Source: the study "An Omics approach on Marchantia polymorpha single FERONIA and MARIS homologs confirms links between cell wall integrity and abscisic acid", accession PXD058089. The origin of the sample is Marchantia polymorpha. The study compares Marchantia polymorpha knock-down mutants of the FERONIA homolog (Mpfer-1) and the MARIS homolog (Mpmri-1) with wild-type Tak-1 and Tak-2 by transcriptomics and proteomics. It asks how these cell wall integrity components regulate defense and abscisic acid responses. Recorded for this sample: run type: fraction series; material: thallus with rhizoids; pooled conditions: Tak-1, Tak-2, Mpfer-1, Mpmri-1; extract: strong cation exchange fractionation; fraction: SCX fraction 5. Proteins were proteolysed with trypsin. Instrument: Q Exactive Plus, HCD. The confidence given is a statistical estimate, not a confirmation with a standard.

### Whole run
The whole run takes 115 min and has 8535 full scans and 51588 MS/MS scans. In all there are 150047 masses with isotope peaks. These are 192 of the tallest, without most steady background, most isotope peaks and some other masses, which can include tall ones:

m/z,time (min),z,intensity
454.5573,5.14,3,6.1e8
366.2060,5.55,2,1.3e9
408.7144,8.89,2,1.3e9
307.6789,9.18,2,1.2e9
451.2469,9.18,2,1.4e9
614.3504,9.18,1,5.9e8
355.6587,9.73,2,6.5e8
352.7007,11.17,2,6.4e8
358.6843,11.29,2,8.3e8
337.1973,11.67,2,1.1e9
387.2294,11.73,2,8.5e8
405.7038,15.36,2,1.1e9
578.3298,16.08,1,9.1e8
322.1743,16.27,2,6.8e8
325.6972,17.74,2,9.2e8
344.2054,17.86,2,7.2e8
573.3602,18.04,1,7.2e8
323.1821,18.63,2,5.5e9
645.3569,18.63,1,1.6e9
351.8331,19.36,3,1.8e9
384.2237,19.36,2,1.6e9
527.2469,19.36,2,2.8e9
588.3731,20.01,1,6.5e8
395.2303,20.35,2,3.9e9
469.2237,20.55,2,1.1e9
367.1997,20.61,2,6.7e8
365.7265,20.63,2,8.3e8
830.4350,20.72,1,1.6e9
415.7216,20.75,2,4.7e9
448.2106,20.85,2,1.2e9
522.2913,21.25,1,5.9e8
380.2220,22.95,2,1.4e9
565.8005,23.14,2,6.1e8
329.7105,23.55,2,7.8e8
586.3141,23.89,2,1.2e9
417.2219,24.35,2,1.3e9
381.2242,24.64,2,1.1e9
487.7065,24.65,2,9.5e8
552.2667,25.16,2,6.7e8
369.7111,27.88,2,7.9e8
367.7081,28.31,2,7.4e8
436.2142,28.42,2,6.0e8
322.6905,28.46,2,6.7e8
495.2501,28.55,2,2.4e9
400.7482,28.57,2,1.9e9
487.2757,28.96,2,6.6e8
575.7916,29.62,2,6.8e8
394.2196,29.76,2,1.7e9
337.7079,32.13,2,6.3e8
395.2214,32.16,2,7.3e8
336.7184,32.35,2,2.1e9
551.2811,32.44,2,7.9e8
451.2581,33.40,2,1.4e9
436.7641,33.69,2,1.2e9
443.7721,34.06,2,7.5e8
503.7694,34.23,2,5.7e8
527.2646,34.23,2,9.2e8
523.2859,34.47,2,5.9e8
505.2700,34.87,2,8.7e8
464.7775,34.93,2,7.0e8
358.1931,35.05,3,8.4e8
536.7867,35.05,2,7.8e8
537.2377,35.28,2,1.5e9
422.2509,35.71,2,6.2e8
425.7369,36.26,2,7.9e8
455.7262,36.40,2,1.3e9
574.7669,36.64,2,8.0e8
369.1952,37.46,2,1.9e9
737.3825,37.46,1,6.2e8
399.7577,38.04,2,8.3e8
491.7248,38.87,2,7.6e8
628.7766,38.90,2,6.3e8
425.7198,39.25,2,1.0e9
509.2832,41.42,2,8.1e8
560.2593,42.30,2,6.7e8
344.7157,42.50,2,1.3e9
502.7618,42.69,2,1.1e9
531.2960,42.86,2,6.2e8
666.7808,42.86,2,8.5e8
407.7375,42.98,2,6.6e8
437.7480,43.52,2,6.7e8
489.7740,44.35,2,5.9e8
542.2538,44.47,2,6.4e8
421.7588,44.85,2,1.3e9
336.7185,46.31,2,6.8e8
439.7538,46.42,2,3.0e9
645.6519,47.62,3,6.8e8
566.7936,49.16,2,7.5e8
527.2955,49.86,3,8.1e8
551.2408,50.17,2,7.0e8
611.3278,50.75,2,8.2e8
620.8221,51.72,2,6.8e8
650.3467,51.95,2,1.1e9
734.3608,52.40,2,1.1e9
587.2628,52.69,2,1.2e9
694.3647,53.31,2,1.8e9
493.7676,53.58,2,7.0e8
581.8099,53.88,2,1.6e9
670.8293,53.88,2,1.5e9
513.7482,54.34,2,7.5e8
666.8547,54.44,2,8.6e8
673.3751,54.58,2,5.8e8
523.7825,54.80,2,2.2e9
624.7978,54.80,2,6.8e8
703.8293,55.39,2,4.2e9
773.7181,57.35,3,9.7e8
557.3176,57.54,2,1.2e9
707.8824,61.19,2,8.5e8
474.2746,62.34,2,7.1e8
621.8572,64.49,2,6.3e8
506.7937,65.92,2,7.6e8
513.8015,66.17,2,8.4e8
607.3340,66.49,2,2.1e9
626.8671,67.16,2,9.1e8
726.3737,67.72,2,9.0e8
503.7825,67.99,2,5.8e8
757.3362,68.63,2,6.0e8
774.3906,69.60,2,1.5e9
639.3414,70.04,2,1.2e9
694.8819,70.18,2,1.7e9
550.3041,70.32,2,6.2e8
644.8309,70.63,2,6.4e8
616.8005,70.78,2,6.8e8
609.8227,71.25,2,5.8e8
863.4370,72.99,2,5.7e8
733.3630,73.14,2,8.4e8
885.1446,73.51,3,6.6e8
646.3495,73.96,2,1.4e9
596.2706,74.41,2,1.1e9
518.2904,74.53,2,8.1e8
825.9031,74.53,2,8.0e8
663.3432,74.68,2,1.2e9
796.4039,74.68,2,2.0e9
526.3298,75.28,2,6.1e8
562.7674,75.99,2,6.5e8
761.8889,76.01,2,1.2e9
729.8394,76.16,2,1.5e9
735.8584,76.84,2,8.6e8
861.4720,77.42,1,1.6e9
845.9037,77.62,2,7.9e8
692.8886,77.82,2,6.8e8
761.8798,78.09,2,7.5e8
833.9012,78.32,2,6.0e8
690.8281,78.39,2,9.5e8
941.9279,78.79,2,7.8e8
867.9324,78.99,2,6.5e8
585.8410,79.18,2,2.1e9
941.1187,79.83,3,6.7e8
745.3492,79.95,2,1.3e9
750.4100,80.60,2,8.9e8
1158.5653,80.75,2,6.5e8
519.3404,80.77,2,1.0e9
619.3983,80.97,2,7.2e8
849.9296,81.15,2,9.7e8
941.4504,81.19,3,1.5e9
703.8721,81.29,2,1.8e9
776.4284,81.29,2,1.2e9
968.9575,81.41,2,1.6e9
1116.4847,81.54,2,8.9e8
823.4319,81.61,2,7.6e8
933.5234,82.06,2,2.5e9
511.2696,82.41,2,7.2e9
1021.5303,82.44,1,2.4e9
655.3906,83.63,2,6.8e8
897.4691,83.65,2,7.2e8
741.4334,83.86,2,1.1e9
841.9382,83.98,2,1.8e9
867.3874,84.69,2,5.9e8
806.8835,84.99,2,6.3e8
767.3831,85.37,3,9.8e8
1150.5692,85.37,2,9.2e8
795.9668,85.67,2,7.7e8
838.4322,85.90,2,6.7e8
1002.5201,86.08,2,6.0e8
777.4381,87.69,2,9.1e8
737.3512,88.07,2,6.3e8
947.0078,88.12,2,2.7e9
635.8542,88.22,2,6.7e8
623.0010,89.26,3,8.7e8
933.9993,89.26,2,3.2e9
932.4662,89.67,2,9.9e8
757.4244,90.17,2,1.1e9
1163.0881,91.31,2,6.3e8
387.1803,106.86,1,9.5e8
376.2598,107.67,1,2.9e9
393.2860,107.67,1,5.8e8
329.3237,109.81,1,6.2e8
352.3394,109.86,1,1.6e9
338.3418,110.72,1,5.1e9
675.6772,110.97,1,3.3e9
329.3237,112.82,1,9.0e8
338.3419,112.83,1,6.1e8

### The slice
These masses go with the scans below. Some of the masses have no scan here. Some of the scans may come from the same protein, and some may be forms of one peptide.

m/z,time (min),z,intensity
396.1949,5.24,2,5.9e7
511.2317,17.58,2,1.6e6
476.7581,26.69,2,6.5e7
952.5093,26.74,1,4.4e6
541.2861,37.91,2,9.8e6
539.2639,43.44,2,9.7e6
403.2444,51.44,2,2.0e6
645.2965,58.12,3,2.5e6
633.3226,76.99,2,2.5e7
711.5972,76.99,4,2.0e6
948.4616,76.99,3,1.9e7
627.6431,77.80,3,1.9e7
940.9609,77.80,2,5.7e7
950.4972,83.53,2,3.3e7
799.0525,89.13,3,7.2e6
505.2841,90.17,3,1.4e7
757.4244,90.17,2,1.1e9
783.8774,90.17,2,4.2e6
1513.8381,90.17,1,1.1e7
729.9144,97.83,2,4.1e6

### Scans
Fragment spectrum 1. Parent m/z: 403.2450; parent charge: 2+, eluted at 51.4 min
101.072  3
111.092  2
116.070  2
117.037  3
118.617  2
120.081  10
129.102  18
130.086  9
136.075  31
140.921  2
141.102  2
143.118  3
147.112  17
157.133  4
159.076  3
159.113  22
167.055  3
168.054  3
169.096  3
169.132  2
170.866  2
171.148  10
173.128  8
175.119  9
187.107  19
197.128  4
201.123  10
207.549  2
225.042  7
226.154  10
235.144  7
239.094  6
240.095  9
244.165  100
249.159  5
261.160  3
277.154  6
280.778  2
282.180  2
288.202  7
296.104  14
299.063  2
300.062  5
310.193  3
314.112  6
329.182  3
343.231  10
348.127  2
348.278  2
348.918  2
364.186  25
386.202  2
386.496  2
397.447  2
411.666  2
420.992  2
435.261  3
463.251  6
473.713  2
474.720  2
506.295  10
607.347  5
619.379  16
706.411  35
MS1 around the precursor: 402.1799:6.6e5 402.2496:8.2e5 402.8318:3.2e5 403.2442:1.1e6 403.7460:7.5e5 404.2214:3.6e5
Explained peaks:
- 129.102: y1-H2O
- 130.086: y1-NH3
- 136.075: immonium Y
- 147.112: y1
- 159.113: a2
- 169.096: b2-H2O
- 169.132: internal-VP-CO
- 173.128: internal-SL-CO
- 187.107: b2
- 197.128: internal-VP
- 201.123: internal-SL
- 226.154: y2-H2O
- 244.165: y2
- 249.159: internal-LY-CO
- 277.154: internal-LY
- 282.180: b3-H2O
- 310.193: y5²⁺
- 343.231: y3
- 364.186: internal-SLY
- 435.261: a4
- 463.251: b4
- 506.295: y4
- 619.379: y5
- 706.411: y6
Peptide candidates:
- VSLYVPK	99%
Source protein: Sulfate/thiosulfate import ATP-binding protein CysA (cysA, P10091)

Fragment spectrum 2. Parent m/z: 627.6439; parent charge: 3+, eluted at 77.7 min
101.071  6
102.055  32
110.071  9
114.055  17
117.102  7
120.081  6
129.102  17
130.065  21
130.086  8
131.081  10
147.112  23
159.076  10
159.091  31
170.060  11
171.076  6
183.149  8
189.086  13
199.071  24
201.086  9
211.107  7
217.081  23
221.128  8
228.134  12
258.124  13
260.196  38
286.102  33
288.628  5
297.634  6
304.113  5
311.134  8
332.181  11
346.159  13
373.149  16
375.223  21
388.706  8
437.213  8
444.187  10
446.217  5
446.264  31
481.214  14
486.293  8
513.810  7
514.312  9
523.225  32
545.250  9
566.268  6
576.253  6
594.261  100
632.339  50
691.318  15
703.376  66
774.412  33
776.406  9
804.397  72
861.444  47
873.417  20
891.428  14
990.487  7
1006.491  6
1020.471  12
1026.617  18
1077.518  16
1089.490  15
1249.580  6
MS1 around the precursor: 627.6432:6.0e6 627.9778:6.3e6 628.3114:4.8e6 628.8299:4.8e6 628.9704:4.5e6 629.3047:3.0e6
Explained peaks:
- 101.071: immonium Q
- 102.055: immonium E
- 110.071: immonium H
- 114.055: b1
- 129.102: y1-H2O
- 130.086: y1-NH3
- 131.081: internal-SA-CO
- 147.112: y1
- 159.076: internal-SA
- 159.091: immonium W
- 189.086: internal-SE-CO
- 199.071: internal-SE-H2O
- 201.086: b2
- 217.081: internal-SE
- 258.124: internal-AW
- 260.196: y2
- 286.102: internal-SES-H2O
- 288.628: b6-H2O²⁺
- 297.634: b6²⁺
- 304.113: internal-SES
- 346.159: b7²⁺
- 373.149: internal-WAD
- 375.223: y3
- 437.213: b9-H2O²⁺
- 444.187: internal-AWAD
- 446.217: b9²⁺
- 446.264: y4
- 523.225: b5
- 545.250: b11-H2O²⁺
- 566.268: a6
- 576.253: b6-H2O
- 594.261: b6
- 632.339: y5
- 691.318: b7
- 703.376: y6
- 774.412: y7
- 776.406: a8
- 804.397: b8
- 861.444: y8
- 873.417: b9-H2O
- 891.428: b9
- 990.487: y9
- 1020.471: b10
- 1077.518: y10
- 1089.490: b11-H2O
- 1249.580: b13
Peptide candidates:
- (+42.01)-ASGQHAPISESAAWADLK	99%
Source protein: Glucose-6-phosphate isomerase (AXG93_4893s1020, A0A176WKM1)

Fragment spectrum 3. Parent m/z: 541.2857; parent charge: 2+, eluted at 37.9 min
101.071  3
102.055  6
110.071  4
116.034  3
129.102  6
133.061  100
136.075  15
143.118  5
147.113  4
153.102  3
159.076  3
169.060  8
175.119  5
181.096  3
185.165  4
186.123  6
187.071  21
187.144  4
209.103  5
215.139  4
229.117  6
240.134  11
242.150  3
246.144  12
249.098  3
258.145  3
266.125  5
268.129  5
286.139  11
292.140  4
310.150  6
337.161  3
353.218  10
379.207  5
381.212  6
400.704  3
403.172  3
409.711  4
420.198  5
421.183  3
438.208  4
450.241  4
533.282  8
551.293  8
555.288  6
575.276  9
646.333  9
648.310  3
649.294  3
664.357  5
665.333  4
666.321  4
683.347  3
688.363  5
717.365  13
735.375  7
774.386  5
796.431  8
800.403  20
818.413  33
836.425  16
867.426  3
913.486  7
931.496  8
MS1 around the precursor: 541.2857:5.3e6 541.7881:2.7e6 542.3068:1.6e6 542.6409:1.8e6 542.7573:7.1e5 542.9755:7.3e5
Explained peaks:
- 101.071: immonium Q
- 102.055: a1
- 110.071: immonium H
- 116.034: y1-NH3
- 133.061: y1
- 159.076: a2
- 169.060: b2-H2O
- 187.071: b2
- 187.144: internal-TI-CO
- 209.103: internal-HA
- 215.139: internal-TI
- 229.117: y2-NH3
- 242.150: internal-IQ
- 246.144: y2
- 258.145: a3
- 266.125: internal-QH
- 268.129: b3-H2O
- 286.139: b3
- 292.140: internal-HAT-H2O
- 310.150: internal-HAT
- 337.161: internal-QHA
- 379.207: internal-IQH
- 381.212: b4-H2O
- 409.711: b8-H2O²⁺
- 438.208: internal-QHAT
- 555.288: y5
- 646.333: b6-H2O
- 665.333: y6-H2O
- 666.321: y6-NH3
- 683.347: y6
- 717.365: b7-H2O
- 735.375: b7
- 796.431: y7
- 818.413: b8-H2O
- 836.425: b8
- 931.496: b9-H2O
Peptide candidates:
- EGVIQHATIN	99%
Source protein: thioredoxin-dependent peroxiredoxin (AXG93_3822s1160, A0A176WJS1)

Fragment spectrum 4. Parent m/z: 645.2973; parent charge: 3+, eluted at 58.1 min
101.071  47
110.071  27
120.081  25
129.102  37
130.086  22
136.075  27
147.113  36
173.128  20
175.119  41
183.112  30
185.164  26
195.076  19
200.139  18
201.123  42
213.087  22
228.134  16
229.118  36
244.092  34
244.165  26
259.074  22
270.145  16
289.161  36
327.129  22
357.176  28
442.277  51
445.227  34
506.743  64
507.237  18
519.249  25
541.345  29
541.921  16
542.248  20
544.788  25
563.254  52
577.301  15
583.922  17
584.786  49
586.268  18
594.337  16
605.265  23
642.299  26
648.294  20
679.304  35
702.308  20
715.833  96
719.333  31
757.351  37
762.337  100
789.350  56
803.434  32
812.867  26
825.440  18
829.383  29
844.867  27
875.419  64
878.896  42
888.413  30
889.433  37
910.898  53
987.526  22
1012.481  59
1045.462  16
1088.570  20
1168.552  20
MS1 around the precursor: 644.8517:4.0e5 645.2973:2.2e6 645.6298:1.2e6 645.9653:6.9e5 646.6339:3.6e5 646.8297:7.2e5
Explained peaks:
- 101.071: immonium Q
- 110.071: immonium H
- 120.081: immonium F
- 175.119: y1
- 200.139: internal-IN-CO
- 201.123: a2
- 228.134: internal-IN
- 229.118: b2
- 244.092: internal-DQ
- 289.161: y2
- 357.176: b3
- 506.743: y8²⁺
- 519.249: y4
- 584.786: y10²⁺
- 642.299: y11²⁺
- 648.294: y5
- 702.308: b6-CH4SO
- 715.833: y12²⁺
- 757.351: y13-CH4SO²⁺
- 762.337: y6
- 789.350: y13²⁺
- 844.867: y14-NH3²⁺
- 875.419: y7
- 878.896: y15-CH4SO²⁺
- 910.898: y15²⁺
- 1012.481: y8
Peptide candidates:
- IDQM(+15.99)FDGVHINETENR	99%
Source protein: Glucose-6-phosphate isomerase (AXG93_4893s1020, A0A176WKM1)

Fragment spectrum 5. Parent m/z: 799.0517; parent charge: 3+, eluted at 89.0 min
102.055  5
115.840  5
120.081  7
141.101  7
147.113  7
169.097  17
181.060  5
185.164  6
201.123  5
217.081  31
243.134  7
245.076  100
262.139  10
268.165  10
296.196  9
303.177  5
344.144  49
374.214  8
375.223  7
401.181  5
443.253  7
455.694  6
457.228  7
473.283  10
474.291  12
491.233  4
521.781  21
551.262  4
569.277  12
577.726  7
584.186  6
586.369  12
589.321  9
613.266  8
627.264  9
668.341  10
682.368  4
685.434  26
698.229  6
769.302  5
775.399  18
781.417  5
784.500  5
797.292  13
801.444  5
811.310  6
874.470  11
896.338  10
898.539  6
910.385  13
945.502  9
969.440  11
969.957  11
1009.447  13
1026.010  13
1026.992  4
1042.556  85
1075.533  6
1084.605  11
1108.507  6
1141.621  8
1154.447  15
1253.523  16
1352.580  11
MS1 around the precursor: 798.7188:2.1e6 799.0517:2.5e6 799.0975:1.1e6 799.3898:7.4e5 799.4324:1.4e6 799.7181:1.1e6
Explained peaks:
- 102.055: immonium E
- 141.101: internal-PA-CO
- 147.113: y1
- 169.097: internal-PA
- 217.081: a2
- 245.076: b2
- 262.139: y2
- 268.165: internal-VPA
- 296.196: internal-VVP
- 344.144: b3
- 375.223: y3
- 401.181: internal-VWD
- 457.228: b4
- 474.291: y4
- 521.781: y9²⁺
- 577.726: b10²⁺
- 589.321: y5
- 627.264: b11²⁺
- 668.341: internal-PAVWDV
- 775.399: y6
- 874.470: y7
- 945.502: y8
- 1026.010: y18²⁺
- 1042.556: y9
- 1075.533: y19²⁺
- 1141.621: y10
- 1154.447: b10
- 1253.523: b11
- 1352.580: b12
Peptide candidates:
- DEVINC(+57.02)DGHNVVPAVWDVLDK with an M+1 precursor	99%
Source protein: Glucose-6-phosphate isomerase (AXG93_4893s1020, A0A176WKM1)

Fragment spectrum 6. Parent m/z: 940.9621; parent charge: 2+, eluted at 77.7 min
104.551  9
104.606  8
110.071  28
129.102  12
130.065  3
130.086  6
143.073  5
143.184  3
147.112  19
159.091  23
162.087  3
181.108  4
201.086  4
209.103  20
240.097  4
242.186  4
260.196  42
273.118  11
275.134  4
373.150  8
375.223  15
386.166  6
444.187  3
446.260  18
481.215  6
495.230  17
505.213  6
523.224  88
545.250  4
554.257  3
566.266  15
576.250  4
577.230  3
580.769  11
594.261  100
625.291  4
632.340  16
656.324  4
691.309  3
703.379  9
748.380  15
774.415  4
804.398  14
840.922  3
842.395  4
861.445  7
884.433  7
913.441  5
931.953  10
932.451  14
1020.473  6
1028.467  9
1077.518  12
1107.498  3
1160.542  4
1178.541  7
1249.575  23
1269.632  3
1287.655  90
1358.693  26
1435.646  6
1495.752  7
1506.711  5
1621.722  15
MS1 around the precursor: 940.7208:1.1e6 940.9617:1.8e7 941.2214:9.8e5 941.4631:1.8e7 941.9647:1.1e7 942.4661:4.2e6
The same neutral mass as scan 2, in a different charge state and at about the same time. Recurring here: scan 2's y2, y3, y4, y5, y6, y7, y8 and y10.
Explained peaks:
- 110.071: immonium H
- 129.102: y1-H2O
- 130.086: y1-NH3
- 147.112: y1
- 159.091: immonium W
- 181.108: internal-HA-CO
- 201.086: b2
- 209.103: internal-HA
- 240.097: b3-H2O
- 242.186: y2-H2O
- 260.196: y2
- 273.118: internal-SGQ
- 373.150: internal-WAD
- 375.223: y3
- 386.166: b4
- 444.187: internal-AWAD
- 446.260: y4
- 495.230: a5
- 505.213: b5-H2O
- 523.224: b5
- 545.250: b11-H2O²⁺
- 554.257: b11²⁺
- 566.266: a6
- 576.250: b6-H2O
- 577.230: b6-NH3
- 580.769: b12-H2O²⁺
- 594.261: b6
- 625.291: b13²⁺
- 632.340: y5
- 691.309: b7
- 703.379: y6
- 748.380: y14²⁺
- 774.415: y7
- 804.398: b8
- 840.922: y16²⁺
- 861.445: y8
- 884.433: y17²⁺
- 931.953: prec-H2O²⁺
- 932.451: prec-NH3²⁺
- 1020.473: b10
- 1077.518: y10
- 1107.498: b11
- 1178.541: b12
- 1249.575: b13
- 1287.655: y12
- 1358.693: y13
- 1435.646: b14
- 1495.752: y14
- 1621.722: b16
Peptide candidates:
- (+42.01)-ASGQHAPISESAAWADLK	99%
Source protein: Glucose-6-phosphate isomerase (AXG93_4893s1020, A0A176WKM1)

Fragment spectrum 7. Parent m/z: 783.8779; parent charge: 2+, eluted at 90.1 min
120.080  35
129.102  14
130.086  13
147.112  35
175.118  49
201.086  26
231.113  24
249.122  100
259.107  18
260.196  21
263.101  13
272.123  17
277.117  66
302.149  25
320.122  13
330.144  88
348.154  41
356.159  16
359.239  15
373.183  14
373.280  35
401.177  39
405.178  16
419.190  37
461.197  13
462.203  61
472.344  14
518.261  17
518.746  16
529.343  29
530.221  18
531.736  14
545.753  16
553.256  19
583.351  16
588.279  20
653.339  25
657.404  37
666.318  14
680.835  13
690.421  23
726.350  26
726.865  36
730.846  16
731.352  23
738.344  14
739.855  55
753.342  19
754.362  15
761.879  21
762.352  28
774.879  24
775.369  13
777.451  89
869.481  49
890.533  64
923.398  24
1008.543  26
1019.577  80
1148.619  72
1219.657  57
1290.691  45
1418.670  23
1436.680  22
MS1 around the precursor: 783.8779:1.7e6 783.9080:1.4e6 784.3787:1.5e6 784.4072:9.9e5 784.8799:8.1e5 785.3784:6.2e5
Explained peaks:
- 120.080: immonium F
- 175.118: y1
- 263.101: b2
- 320.122: b3
- 359.239: y3
- 401.177: b4-H2O
- 419.190: b4
- 529.343: y5
- 657.404: y6
- 775.369: prec-NH3²⁺
Peptide candidates:
- DFGVLIPDQGIALR, carrying an iron(III) ion in place of three protons (+52.911 Da) at an undetermined site	75%
Source protein: thioredoxin-dependent peroxiredoxin (AXG93_3822s1160, A0A176WJS1), if the peptide is right

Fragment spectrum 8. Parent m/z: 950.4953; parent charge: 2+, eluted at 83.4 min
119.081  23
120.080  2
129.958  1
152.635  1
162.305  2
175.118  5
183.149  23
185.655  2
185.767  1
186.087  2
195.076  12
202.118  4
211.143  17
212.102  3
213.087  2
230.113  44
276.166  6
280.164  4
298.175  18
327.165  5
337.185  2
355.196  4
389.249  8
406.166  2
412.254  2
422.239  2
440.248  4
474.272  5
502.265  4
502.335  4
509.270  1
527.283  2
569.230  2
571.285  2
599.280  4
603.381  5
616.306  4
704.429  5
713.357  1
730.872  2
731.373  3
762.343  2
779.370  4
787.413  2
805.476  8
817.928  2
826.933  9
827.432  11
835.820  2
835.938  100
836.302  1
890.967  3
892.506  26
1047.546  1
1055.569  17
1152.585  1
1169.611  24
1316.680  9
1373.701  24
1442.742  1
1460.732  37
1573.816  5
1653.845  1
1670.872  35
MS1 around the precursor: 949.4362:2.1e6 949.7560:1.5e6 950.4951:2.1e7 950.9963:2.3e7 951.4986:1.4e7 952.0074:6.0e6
Explained peaks:
- 120.080: immonium F
- 175.118: y1
- 183.149: internal-PL-CO
- 202.118: a2
- 211.143: internal-PL
- 212.102: b2-H2O
- 213.087: b2-NH3
- 230.113: b2
- 276.166: y2
- 280.164: internal-PLS-H2O
- 298.175: internal-PLS
- 327.165: b3
- 355.196: internal-PLSG
- 389.249: y3
- 412.254: a4
- 422.239: b4-H2O
- 440.248: b4
- 502.265: internal-PLSGF
- 502.335: y4
- 509.270: b5-H2O
- 527.283: b5
- 603.381: y5
- 616.306: internal-PLSGFN
- 704.429: y6
- 713.357: b7-H2O
- 730.872: y13²⁺
- 731.373: b7
- 787.413: y14²⁺
- 805.476: y7
- 826.933: y15-H2O²⁺
- 827.432: y15-NH3²⁺
- 835.938: y15²⁺
- 890.967: y16-H2O²⁺
- 892.506: y8
- 1055.569: y9
- 1152.585: y10-NH3
- 1169.611: y10
- 1316.680: y11
- 1373.701: y12
- 1460.732: y13
- 1573.816: y14
- 1653.845: y15-NH3
- 1670.872: y15
Peptide candidates:
- TQPLSGFNYSTTTLLTR	99%
Source protein: Glucose-6-phosphate isomerase (AXG93_4893s1020, A0A176WKM1)

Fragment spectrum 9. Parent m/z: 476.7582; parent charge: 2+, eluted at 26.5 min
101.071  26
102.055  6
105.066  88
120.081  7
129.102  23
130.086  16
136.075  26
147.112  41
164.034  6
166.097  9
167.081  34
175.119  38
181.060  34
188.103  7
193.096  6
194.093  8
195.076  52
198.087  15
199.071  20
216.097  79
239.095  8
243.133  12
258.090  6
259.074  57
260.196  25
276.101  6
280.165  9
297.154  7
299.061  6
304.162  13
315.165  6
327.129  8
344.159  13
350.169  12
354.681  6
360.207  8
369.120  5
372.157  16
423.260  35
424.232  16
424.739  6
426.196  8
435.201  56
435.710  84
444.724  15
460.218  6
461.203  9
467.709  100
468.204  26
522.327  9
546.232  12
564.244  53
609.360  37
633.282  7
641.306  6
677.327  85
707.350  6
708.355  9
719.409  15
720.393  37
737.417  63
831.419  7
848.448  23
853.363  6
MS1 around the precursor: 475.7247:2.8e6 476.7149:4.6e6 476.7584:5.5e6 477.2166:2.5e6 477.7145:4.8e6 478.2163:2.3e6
Explained peaks:
- 101.071: immonium Q
- 129.102: y1-H2O
- 130.086: y1-NH3
- 136.075: immonium Y
- 147.112: y1
- 188.103: a2
- 198.087: b2-H2O
- 199.071: b2-NH3
- 216.097: b2
- 260.196: y2
- 297.154: internal-QSV-H2O
- 315.165: internal-QSV
- 327.129: b3-NH3
- 344.159: b3
- 350.169: internal-SVY
- 360.207: y6-H2O²⁺
- 423.260: y3
- 424.232: y7-H2O²⁺
- 522.327: y4
- 609.360: y5
- 719.409: y6-H2O
- 720.393: y6-NH3
- 737.417: y6
- 848.448: y7-NH3
Peptide candidates:
- SQQSVYLK	99%
Source protein: Glucose-6-phosphate isomerase (AXG93_4893s1020, A0A176WKM1)

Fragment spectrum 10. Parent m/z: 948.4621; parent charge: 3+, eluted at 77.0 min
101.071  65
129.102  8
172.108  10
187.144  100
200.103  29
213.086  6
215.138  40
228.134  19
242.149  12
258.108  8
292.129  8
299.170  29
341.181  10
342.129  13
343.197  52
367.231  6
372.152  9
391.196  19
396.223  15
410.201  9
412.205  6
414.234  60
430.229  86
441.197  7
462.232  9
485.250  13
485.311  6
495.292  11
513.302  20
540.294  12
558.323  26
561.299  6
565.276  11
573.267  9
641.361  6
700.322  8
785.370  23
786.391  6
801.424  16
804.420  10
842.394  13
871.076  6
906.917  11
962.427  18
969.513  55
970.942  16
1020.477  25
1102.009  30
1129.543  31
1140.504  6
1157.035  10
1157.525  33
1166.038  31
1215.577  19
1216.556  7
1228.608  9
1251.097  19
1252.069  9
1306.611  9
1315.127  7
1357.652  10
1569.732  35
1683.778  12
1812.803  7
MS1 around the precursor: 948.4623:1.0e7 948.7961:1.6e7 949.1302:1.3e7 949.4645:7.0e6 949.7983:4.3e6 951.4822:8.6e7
Explained peaks:
- 101.071: immonium Q
- 129.102: y1-H2O
- 172.108: internal-QA-CO
- 187.144: a2
- 200.103: internal-QA
- 213.086: internal-PD
- 215.138: b2
- 228.134: internal-VQ
- 242.149: internal-LQ
- 258.108: internal-QE
- 292.129: internal-QY
- 299.170: internal-QAV
- 342.129: internal-PDE
- 343.197: b3
- 372.152: internal-QEN
- 391.196: internal-VQY
- 396.223: b4-H2O
- 414.234: b4
- 430.229: y4
- 441.197: internal-PDEV
- 462.232: internal-AVQY
- 495.292: b5-H2O
- 513.302: b5
- 540.294: internal-PAGWK
- 558.323: y5
- 565.276: y10²⁺
- 641.361: b6
- 785.370: y14²⁺
- 801.424: y7
- 804.420: b7
- 842.394: y15²⁺
- 906.917: y16²⁺
- 962.427: y17-NH3²⁺
- 969.513: y9
- 970.942: y17²⁺
- 1020.477: y18²⁺
- 1102.009: y19²⁺
- 1129.543: y10
- 1157.035: y20-H2O²⁺
- 1157.525: y20-NH3²⁺
- 1166.038: y20²⁺
- 1215.577: y21²⁺
- 1228.608: y11
- 1251.097: y22²⁺
- 1306.611: y23-NH3²⁺
- 1315.127: y23²⁺
- 1357.652: y12
- 1569.732: y14
- 1683.778: y15
- 1812.803: y16
Peptide candidates:
- TLQAVQYVQENPDEVC(+57.02)PAGWKPGEK	99%
Source protein: thioredoxin-dependent peroxiredoxin (AXG93_3822s1160, A0A176WJS1)

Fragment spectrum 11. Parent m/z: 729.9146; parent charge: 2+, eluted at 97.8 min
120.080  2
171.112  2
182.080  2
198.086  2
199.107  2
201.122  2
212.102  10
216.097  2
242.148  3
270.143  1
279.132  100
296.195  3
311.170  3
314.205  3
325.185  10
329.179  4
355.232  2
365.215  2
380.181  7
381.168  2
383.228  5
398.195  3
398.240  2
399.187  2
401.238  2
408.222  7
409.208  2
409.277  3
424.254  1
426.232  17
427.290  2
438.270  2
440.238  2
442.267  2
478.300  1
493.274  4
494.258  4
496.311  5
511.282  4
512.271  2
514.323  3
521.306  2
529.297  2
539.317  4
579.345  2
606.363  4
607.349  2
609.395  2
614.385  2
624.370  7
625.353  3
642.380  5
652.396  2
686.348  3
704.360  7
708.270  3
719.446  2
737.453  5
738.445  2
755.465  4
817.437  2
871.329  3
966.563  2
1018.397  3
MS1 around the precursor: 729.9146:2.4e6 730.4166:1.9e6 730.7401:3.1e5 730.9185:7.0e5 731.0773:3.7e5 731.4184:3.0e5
Explained peaks:
- 171.112: internal-TP-CO
- 182.080: y1
- 198.086: b2-H2O
- 199.107: internal-TP
- 201.122: internal-SL
- 212.102: internal-PN
- 216.097: b2
- 279.132: y2
- 296.195: internal-LSI-H2O
- 311.170: b3-H2O
- 314.205: internal-LSI
- 325.185: internal-LPN
- 329.179: b3
- 380.181: y3
- 399.187: b4-NH3
- 401.238: internal-SLSI
- 426.232: internal-PNLT
- 427.290: internal-LSIL
- 438.270: internal-LLPN
- 511.282: b5-H2O
- 512.271: b5-NH3
- 529.297: b5
- 614.385: a6
- 624.370: b6-H2O
- 625.353: b6-NH3
- 642.380: b6
- 686.348: y6-H2O
- 704.360: y6
- 737.453: b7-H2O
- 738.445: b7-NH3
- 755.465: b7
- 817.437: y7
- 966.563: b9
Peptide candidates:
- QSLSILLPNLTPY	99%
Source protein: Glucose-6-phosphate isomerase (AXG93_4893s1020, A0A176WKM1)

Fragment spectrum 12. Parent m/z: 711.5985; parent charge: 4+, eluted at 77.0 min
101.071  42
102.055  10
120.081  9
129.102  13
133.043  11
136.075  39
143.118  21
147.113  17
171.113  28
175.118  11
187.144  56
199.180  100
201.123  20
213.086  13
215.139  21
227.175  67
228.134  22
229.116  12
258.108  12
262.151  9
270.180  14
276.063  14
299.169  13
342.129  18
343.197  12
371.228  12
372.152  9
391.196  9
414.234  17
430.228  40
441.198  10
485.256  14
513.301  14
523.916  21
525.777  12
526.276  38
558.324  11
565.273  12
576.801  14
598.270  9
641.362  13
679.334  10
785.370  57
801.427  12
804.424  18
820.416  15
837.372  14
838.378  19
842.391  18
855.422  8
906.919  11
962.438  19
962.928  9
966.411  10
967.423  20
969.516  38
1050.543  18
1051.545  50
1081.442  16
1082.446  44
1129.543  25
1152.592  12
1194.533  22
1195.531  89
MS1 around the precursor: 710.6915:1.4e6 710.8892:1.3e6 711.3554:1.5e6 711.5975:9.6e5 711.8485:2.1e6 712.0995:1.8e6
The same neutral mass as scan 10, in a different charge state and at about the same time. Recurring here: scan 10's y5, y7, y9, y10, y10²⁺, y14²⁺, y15²⁺ and y16²⁺.
Explained peaks:
- 101.071: immonium Q
- 102.055: immonium E
- 129.102: y1-H2O
- 133.043: immonium C(cam)
- 136.075: immonium Y
- 147.113: y1
- 187.144: a2
- 215.139: b2
- 299.169: internal-QAV
- 342.129: internal-PDE
- 343.197: b3
- 372.152: internal-QEN
- 391.196: internal-VQY
- 414.234: b4
- 430.228: y4
- 441.198: internal-PDEV
- 485.256: y9²⁺
- 513.301: b5
- 523.916: y14³⁺
- 558.324: y5
- 565.273: y10²⁺
- 641.362: b6
- 679.334: y12²⁺
- 785.370: y14²⁺
- 801.427: y7
- 804.424: b7
- 842.391: y15²⁺
- 906.919: y16²⁺
- 962.438: y17-NH3²⁺
- 969.516: y9
- 1129.543: y10
Peptide candidates:
- TLQAVQYVQENPDEVC(+57.02)PAGWKPGEK	99%
Source protein: thioredoxin-dependent peroxiredoxin (AXG93_3822s1160, A0A176WJS1)

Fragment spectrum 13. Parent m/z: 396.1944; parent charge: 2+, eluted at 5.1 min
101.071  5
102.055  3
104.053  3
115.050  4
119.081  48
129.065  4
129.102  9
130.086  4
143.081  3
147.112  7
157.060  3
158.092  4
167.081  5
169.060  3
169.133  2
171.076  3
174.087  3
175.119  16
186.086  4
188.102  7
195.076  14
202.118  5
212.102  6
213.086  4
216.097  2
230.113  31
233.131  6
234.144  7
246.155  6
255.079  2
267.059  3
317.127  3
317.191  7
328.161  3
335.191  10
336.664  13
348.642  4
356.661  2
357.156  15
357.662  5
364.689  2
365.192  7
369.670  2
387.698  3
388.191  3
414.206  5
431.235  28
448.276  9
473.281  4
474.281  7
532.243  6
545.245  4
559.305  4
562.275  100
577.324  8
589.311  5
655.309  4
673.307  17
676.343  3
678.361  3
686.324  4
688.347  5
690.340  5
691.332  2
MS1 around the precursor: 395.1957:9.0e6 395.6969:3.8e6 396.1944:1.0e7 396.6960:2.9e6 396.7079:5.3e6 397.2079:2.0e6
Explained peaks:
- 101.071: immonium Q
- 104.053: immonium M
- 143.081: internal-AA
- 158.092: y1-NH3
- 175.119: y1
- 186.086: internal-NA
- 202.118: a2
- 212.102: b2-H2O
- 213.086: b2-NH3
- 230.113: b2
- 246.155: y2
- 317.127: internal-MNA
- 317.191: y3
- 414.206: y4-NH3
- 431.235: y4
- 545.245: y5-NH3
- 562.275: y5
- 673.307: y6-NH3
- 690.340: y6
Peptide candidates:
- TQMNAAR	99%
Source protein: Glucose-6-phosphate isomerase (AXG93_4893s1020, A0A176WKM1)

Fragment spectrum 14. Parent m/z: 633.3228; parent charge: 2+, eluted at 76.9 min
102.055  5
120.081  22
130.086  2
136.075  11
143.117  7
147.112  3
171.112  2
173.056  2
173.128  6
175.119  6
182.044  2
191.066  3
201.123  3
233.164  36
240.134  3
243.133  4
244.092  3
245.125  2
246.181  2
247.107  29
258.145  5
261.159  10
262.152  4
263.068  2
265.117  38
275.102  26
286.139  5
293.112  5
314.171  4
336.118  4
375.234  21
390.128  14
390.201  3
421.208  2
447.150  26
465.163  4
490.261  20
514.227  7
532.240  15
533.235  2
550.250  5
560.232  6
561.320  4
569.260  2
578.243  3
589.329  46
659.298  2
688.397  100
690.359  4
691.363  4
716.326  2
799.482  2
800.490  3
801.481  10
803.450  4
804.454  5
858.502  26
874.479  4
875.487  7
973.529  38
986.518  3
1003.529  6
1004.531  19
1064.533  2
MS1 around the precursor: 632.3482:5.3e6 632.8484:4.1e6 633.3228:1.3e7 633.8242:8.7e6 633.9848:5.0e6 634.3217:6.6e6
Explained peaks:
- 102.055: a1
- 136.075: immonium Y
- 143.117: internal-GI-CO
- 171.112: internal-GI
- 173.056: internal-DG
- 173.128: internal-LS-CO
- 175.119: y1
- 201.123: internal-LS
- 245.125: y2-NH3
- 262.152: y2
- 265.117: a2
- 275.102: b2-H2O
- 286.139: internal-DGI
- 293.112: b2
- 314.171: internal-VVD
- 336.118: internal-YDG
- 375.234: y3
- 390.128: b3-H2O
- 447.150: b4-H2O
- 465.163: b4
- 490.261: y4
- 550.250: a5
- 560.232: b5-H2O
- 578.243: b5
- 589.329: y5
- 659.298: b6-H2O
- 688.397: y6
- 801.481: y7
- 858.502: y8
- 973.529: y9
Peptide candidates:
- EYDGIVVDLSR	99%
Source protein: Glucose-6-phosphate isomerase (AXG93_4893s1020, A0A176WKM1)

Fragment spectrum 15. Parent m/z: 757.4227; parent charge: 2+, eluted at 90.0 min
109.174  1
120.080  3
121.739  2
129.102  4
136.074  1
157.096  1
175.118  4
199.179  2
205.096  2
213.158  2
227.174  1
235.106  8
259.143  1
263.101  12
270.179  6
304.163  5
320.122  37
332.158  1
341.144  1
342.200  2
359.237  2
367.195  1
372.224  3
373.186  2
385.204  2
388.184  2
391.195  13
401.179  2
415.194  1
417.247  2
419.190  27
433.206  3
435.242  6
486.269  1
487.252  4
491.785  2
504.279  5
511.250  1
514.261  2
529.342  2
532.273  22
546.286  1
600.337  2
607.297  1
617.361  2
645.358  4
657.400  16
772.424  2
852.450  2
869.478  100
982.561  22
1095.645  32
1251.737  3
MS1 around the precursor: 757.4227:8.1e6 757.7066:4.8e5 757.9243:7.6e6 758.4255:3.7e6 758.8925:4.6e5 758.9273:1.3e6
Explained peaks:
- 120.080: immonium F
- 129.102: internal-GV-CO
- 157.096: internal-GV
- 175.118: y1
- 199.179: internal-LI-CO
- 205.096: internal-FG
- 213.158: internal-VL
- 227.174: internal-LI
- 235.106: a2
- 263.101: b2
- 270.179: internal-GVL
- 304.163: internal-FGV
- 320.122: b3
- 341.144: internal-PDQ
- 359.237: y3
- 391.195: a4
- 401.179: b4-H2O
- 417.247: internal-FGVL
- 419.190: b4
- 435.242: y8²⁺
- 491.785: y9²⁺
- 504.279: a5
- 511.250: internal-PDQGI
- 514.261: b5-H2O
- 529.342: y5
- 532.273: b5
- 617.361: y12-H2O²⁺
- 645.358: b6
- 657.400: y6
- 772.424: y7
- 852.450: y8-NH3
- 869.478: y8
- 982.561: y9
- 1095.645: y10
- 1251.737: y12
Peptide candidates:
- DFGVLIPDQGIALR	99%
Source protein: thioredoxin-dependent peroxiredoxin (AXG93_3822s1160, A0A176WJS1)

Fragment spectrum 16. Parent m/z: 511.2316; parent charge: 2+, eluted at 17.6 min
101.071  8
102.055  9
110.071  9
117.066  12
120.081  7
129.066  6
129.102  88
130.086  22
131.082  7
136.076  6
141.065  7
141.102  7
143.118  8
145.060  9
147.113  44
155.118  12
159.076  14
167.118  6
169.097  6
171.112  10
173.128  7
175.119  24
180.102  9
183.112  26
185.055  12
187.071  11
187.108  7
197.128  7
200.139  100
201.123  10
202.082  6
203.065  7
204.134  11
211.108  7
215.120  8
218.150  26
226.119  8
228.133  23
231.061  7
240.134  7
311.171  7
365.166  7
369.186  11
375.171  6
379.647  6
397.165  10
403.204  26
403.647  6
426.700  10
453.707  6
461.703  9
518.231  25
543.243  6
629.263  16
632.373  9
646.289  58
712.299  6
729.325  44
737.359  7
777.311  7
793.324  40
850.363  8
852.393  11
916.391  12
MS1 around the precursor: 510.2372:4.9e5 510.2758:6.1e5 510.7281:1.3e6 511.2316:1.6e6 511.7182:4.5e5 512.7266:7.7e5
Explained peaks:
- 101.071: immonium Q
- 175.119: y1
- 200.139: a2
- 211.108: b2-NH3
- 228.133: b2
- 311.171: b3-CH4SO
- 365.166: y6-CH4SO²⁺
- 375.171: b3
- 397.165: y6²⁺
- 403.204: y3
- 453.707: y7²⁺
- 518.231: y4
- 629.263: y5-NH3
- 646.289: y5
- 729.325: y6-CH4SO
- 793.324: y6
Peptide candidates:
- NLM(+15.99)QDNNR with an M+1 precursor	99%
Source protein: Glucose-6-phosphate isomerase (AXG93_4893s1020, A0A176WKM1)

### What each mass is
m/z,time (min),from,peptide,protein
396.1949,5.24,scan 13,TQMNAAR,Glucose-6-phosphate isomerase (A0A176WKM1)
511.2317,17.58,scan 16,NLM(+15.99)QDNNR with an M+1 precursor,Glucose-6-phosphate isomerase (A0A176WKM1)
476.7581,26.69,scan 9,SQQSVYLK,Glucose-6-phosphate isomerase (A0A176WKM1)
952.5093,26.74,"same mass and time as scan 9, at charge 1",SQQSVYLK,Glucose-6-phosphate isomerase (A0A176WKM1)
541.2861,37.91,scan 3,EGVIQHATIN,thioredoxin-dependent peroxiredoxin (A0A176WJS1)
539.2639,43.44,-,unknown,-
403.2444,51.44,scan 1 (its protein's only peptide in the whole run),VSLYVPK,cysA (rests on one peptide)
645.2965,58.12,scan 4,IDQM(+15.99)FDGVHINETENR,Glucose-6-phosphate isomerase (A0A176WKM1)
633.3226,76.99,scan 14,EYDGIVVDLSR,Glucose-6-phosphate isomerase (A0A176WKM1)
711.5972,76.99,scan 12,TLQAVQYVQENPDEVC(+57.02)PAGWKPGEK,thioredoxin-dependent peroxiredoxin (A0A176WJS1)
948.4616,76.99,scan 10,TLQAVQYVQENPDEVC(+57.02)PAGWKPGEK,thioredoxin-dependent peroxiredoxin (A0A176WJS1)
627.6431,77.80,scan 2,(+42.01)-ASGQHAPISESAAWADLK,Glucose-6-phosphate isomerase (A0A176WKM1)
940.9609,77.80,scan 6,(+42.01)-ASGQHAPISESAAWADLK,Glucose-6-phosphate isomerase (A0A176WKM1)
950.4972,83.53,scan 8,TQPLSGFNYSTTTLLTR,Glucose-6-phosphate isomerase (A0A176WKM1)
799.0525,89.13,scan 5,DEVINC(+57.02)DGHNVVPAVWDVLDK with an M+1 precursor,Glucose-6-phosphate isomerase (A0A176WKM1)
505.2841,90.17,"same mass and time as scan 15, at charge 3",DFGVLIPDQGIALR,thioredoxin-dependent peroxiredoxin (A0A176WJS1)
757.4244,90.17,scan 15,DFGVLIPDQGIALR,thioredoxin-dependent peroxiredoxin (A0A176WJS1)
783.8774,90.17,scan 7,DFGVLIPDQGIALR with an iron(III) ion in place of three protons (+52.911 Da) (unlocalised) (uncertain),"thioredoxin-dependent peroxiredoxin (A0A176WJS1), if the peptide is right"
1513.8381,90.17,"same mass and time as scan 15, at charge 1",DFGVLIPDQGIALR,thioredoxin-dependent peroxiredoxin (A0A176WJS1)
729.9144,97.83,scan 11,QSLSILLPNLTPY,Glucose-6-phosphate isomerase (A0A176WKM1)

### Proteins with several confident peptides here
- Scans 2, 4, 5, 6, 8, 9, 11, 13, 14 and 16: 9 peptides of Glucose-6-phosphate isomerase (AXG93_4893s1020, A0A176WKM1). These scans cover residues 77-94, 107-114, 121-131, 155-170, 182-202, 490-497, 547-559, 601-607 and 610-626 of its 653 residues.
- Scans 3, 10, 12 and 15: 3 peptides of thioredoxin-dependent peroxiredoxin (AXG93_3822s1160, A0A176WJS1). These scans cover residues 191-204, 212-221 and 235-259 of its 275 residues. Scan 7 may belong here too.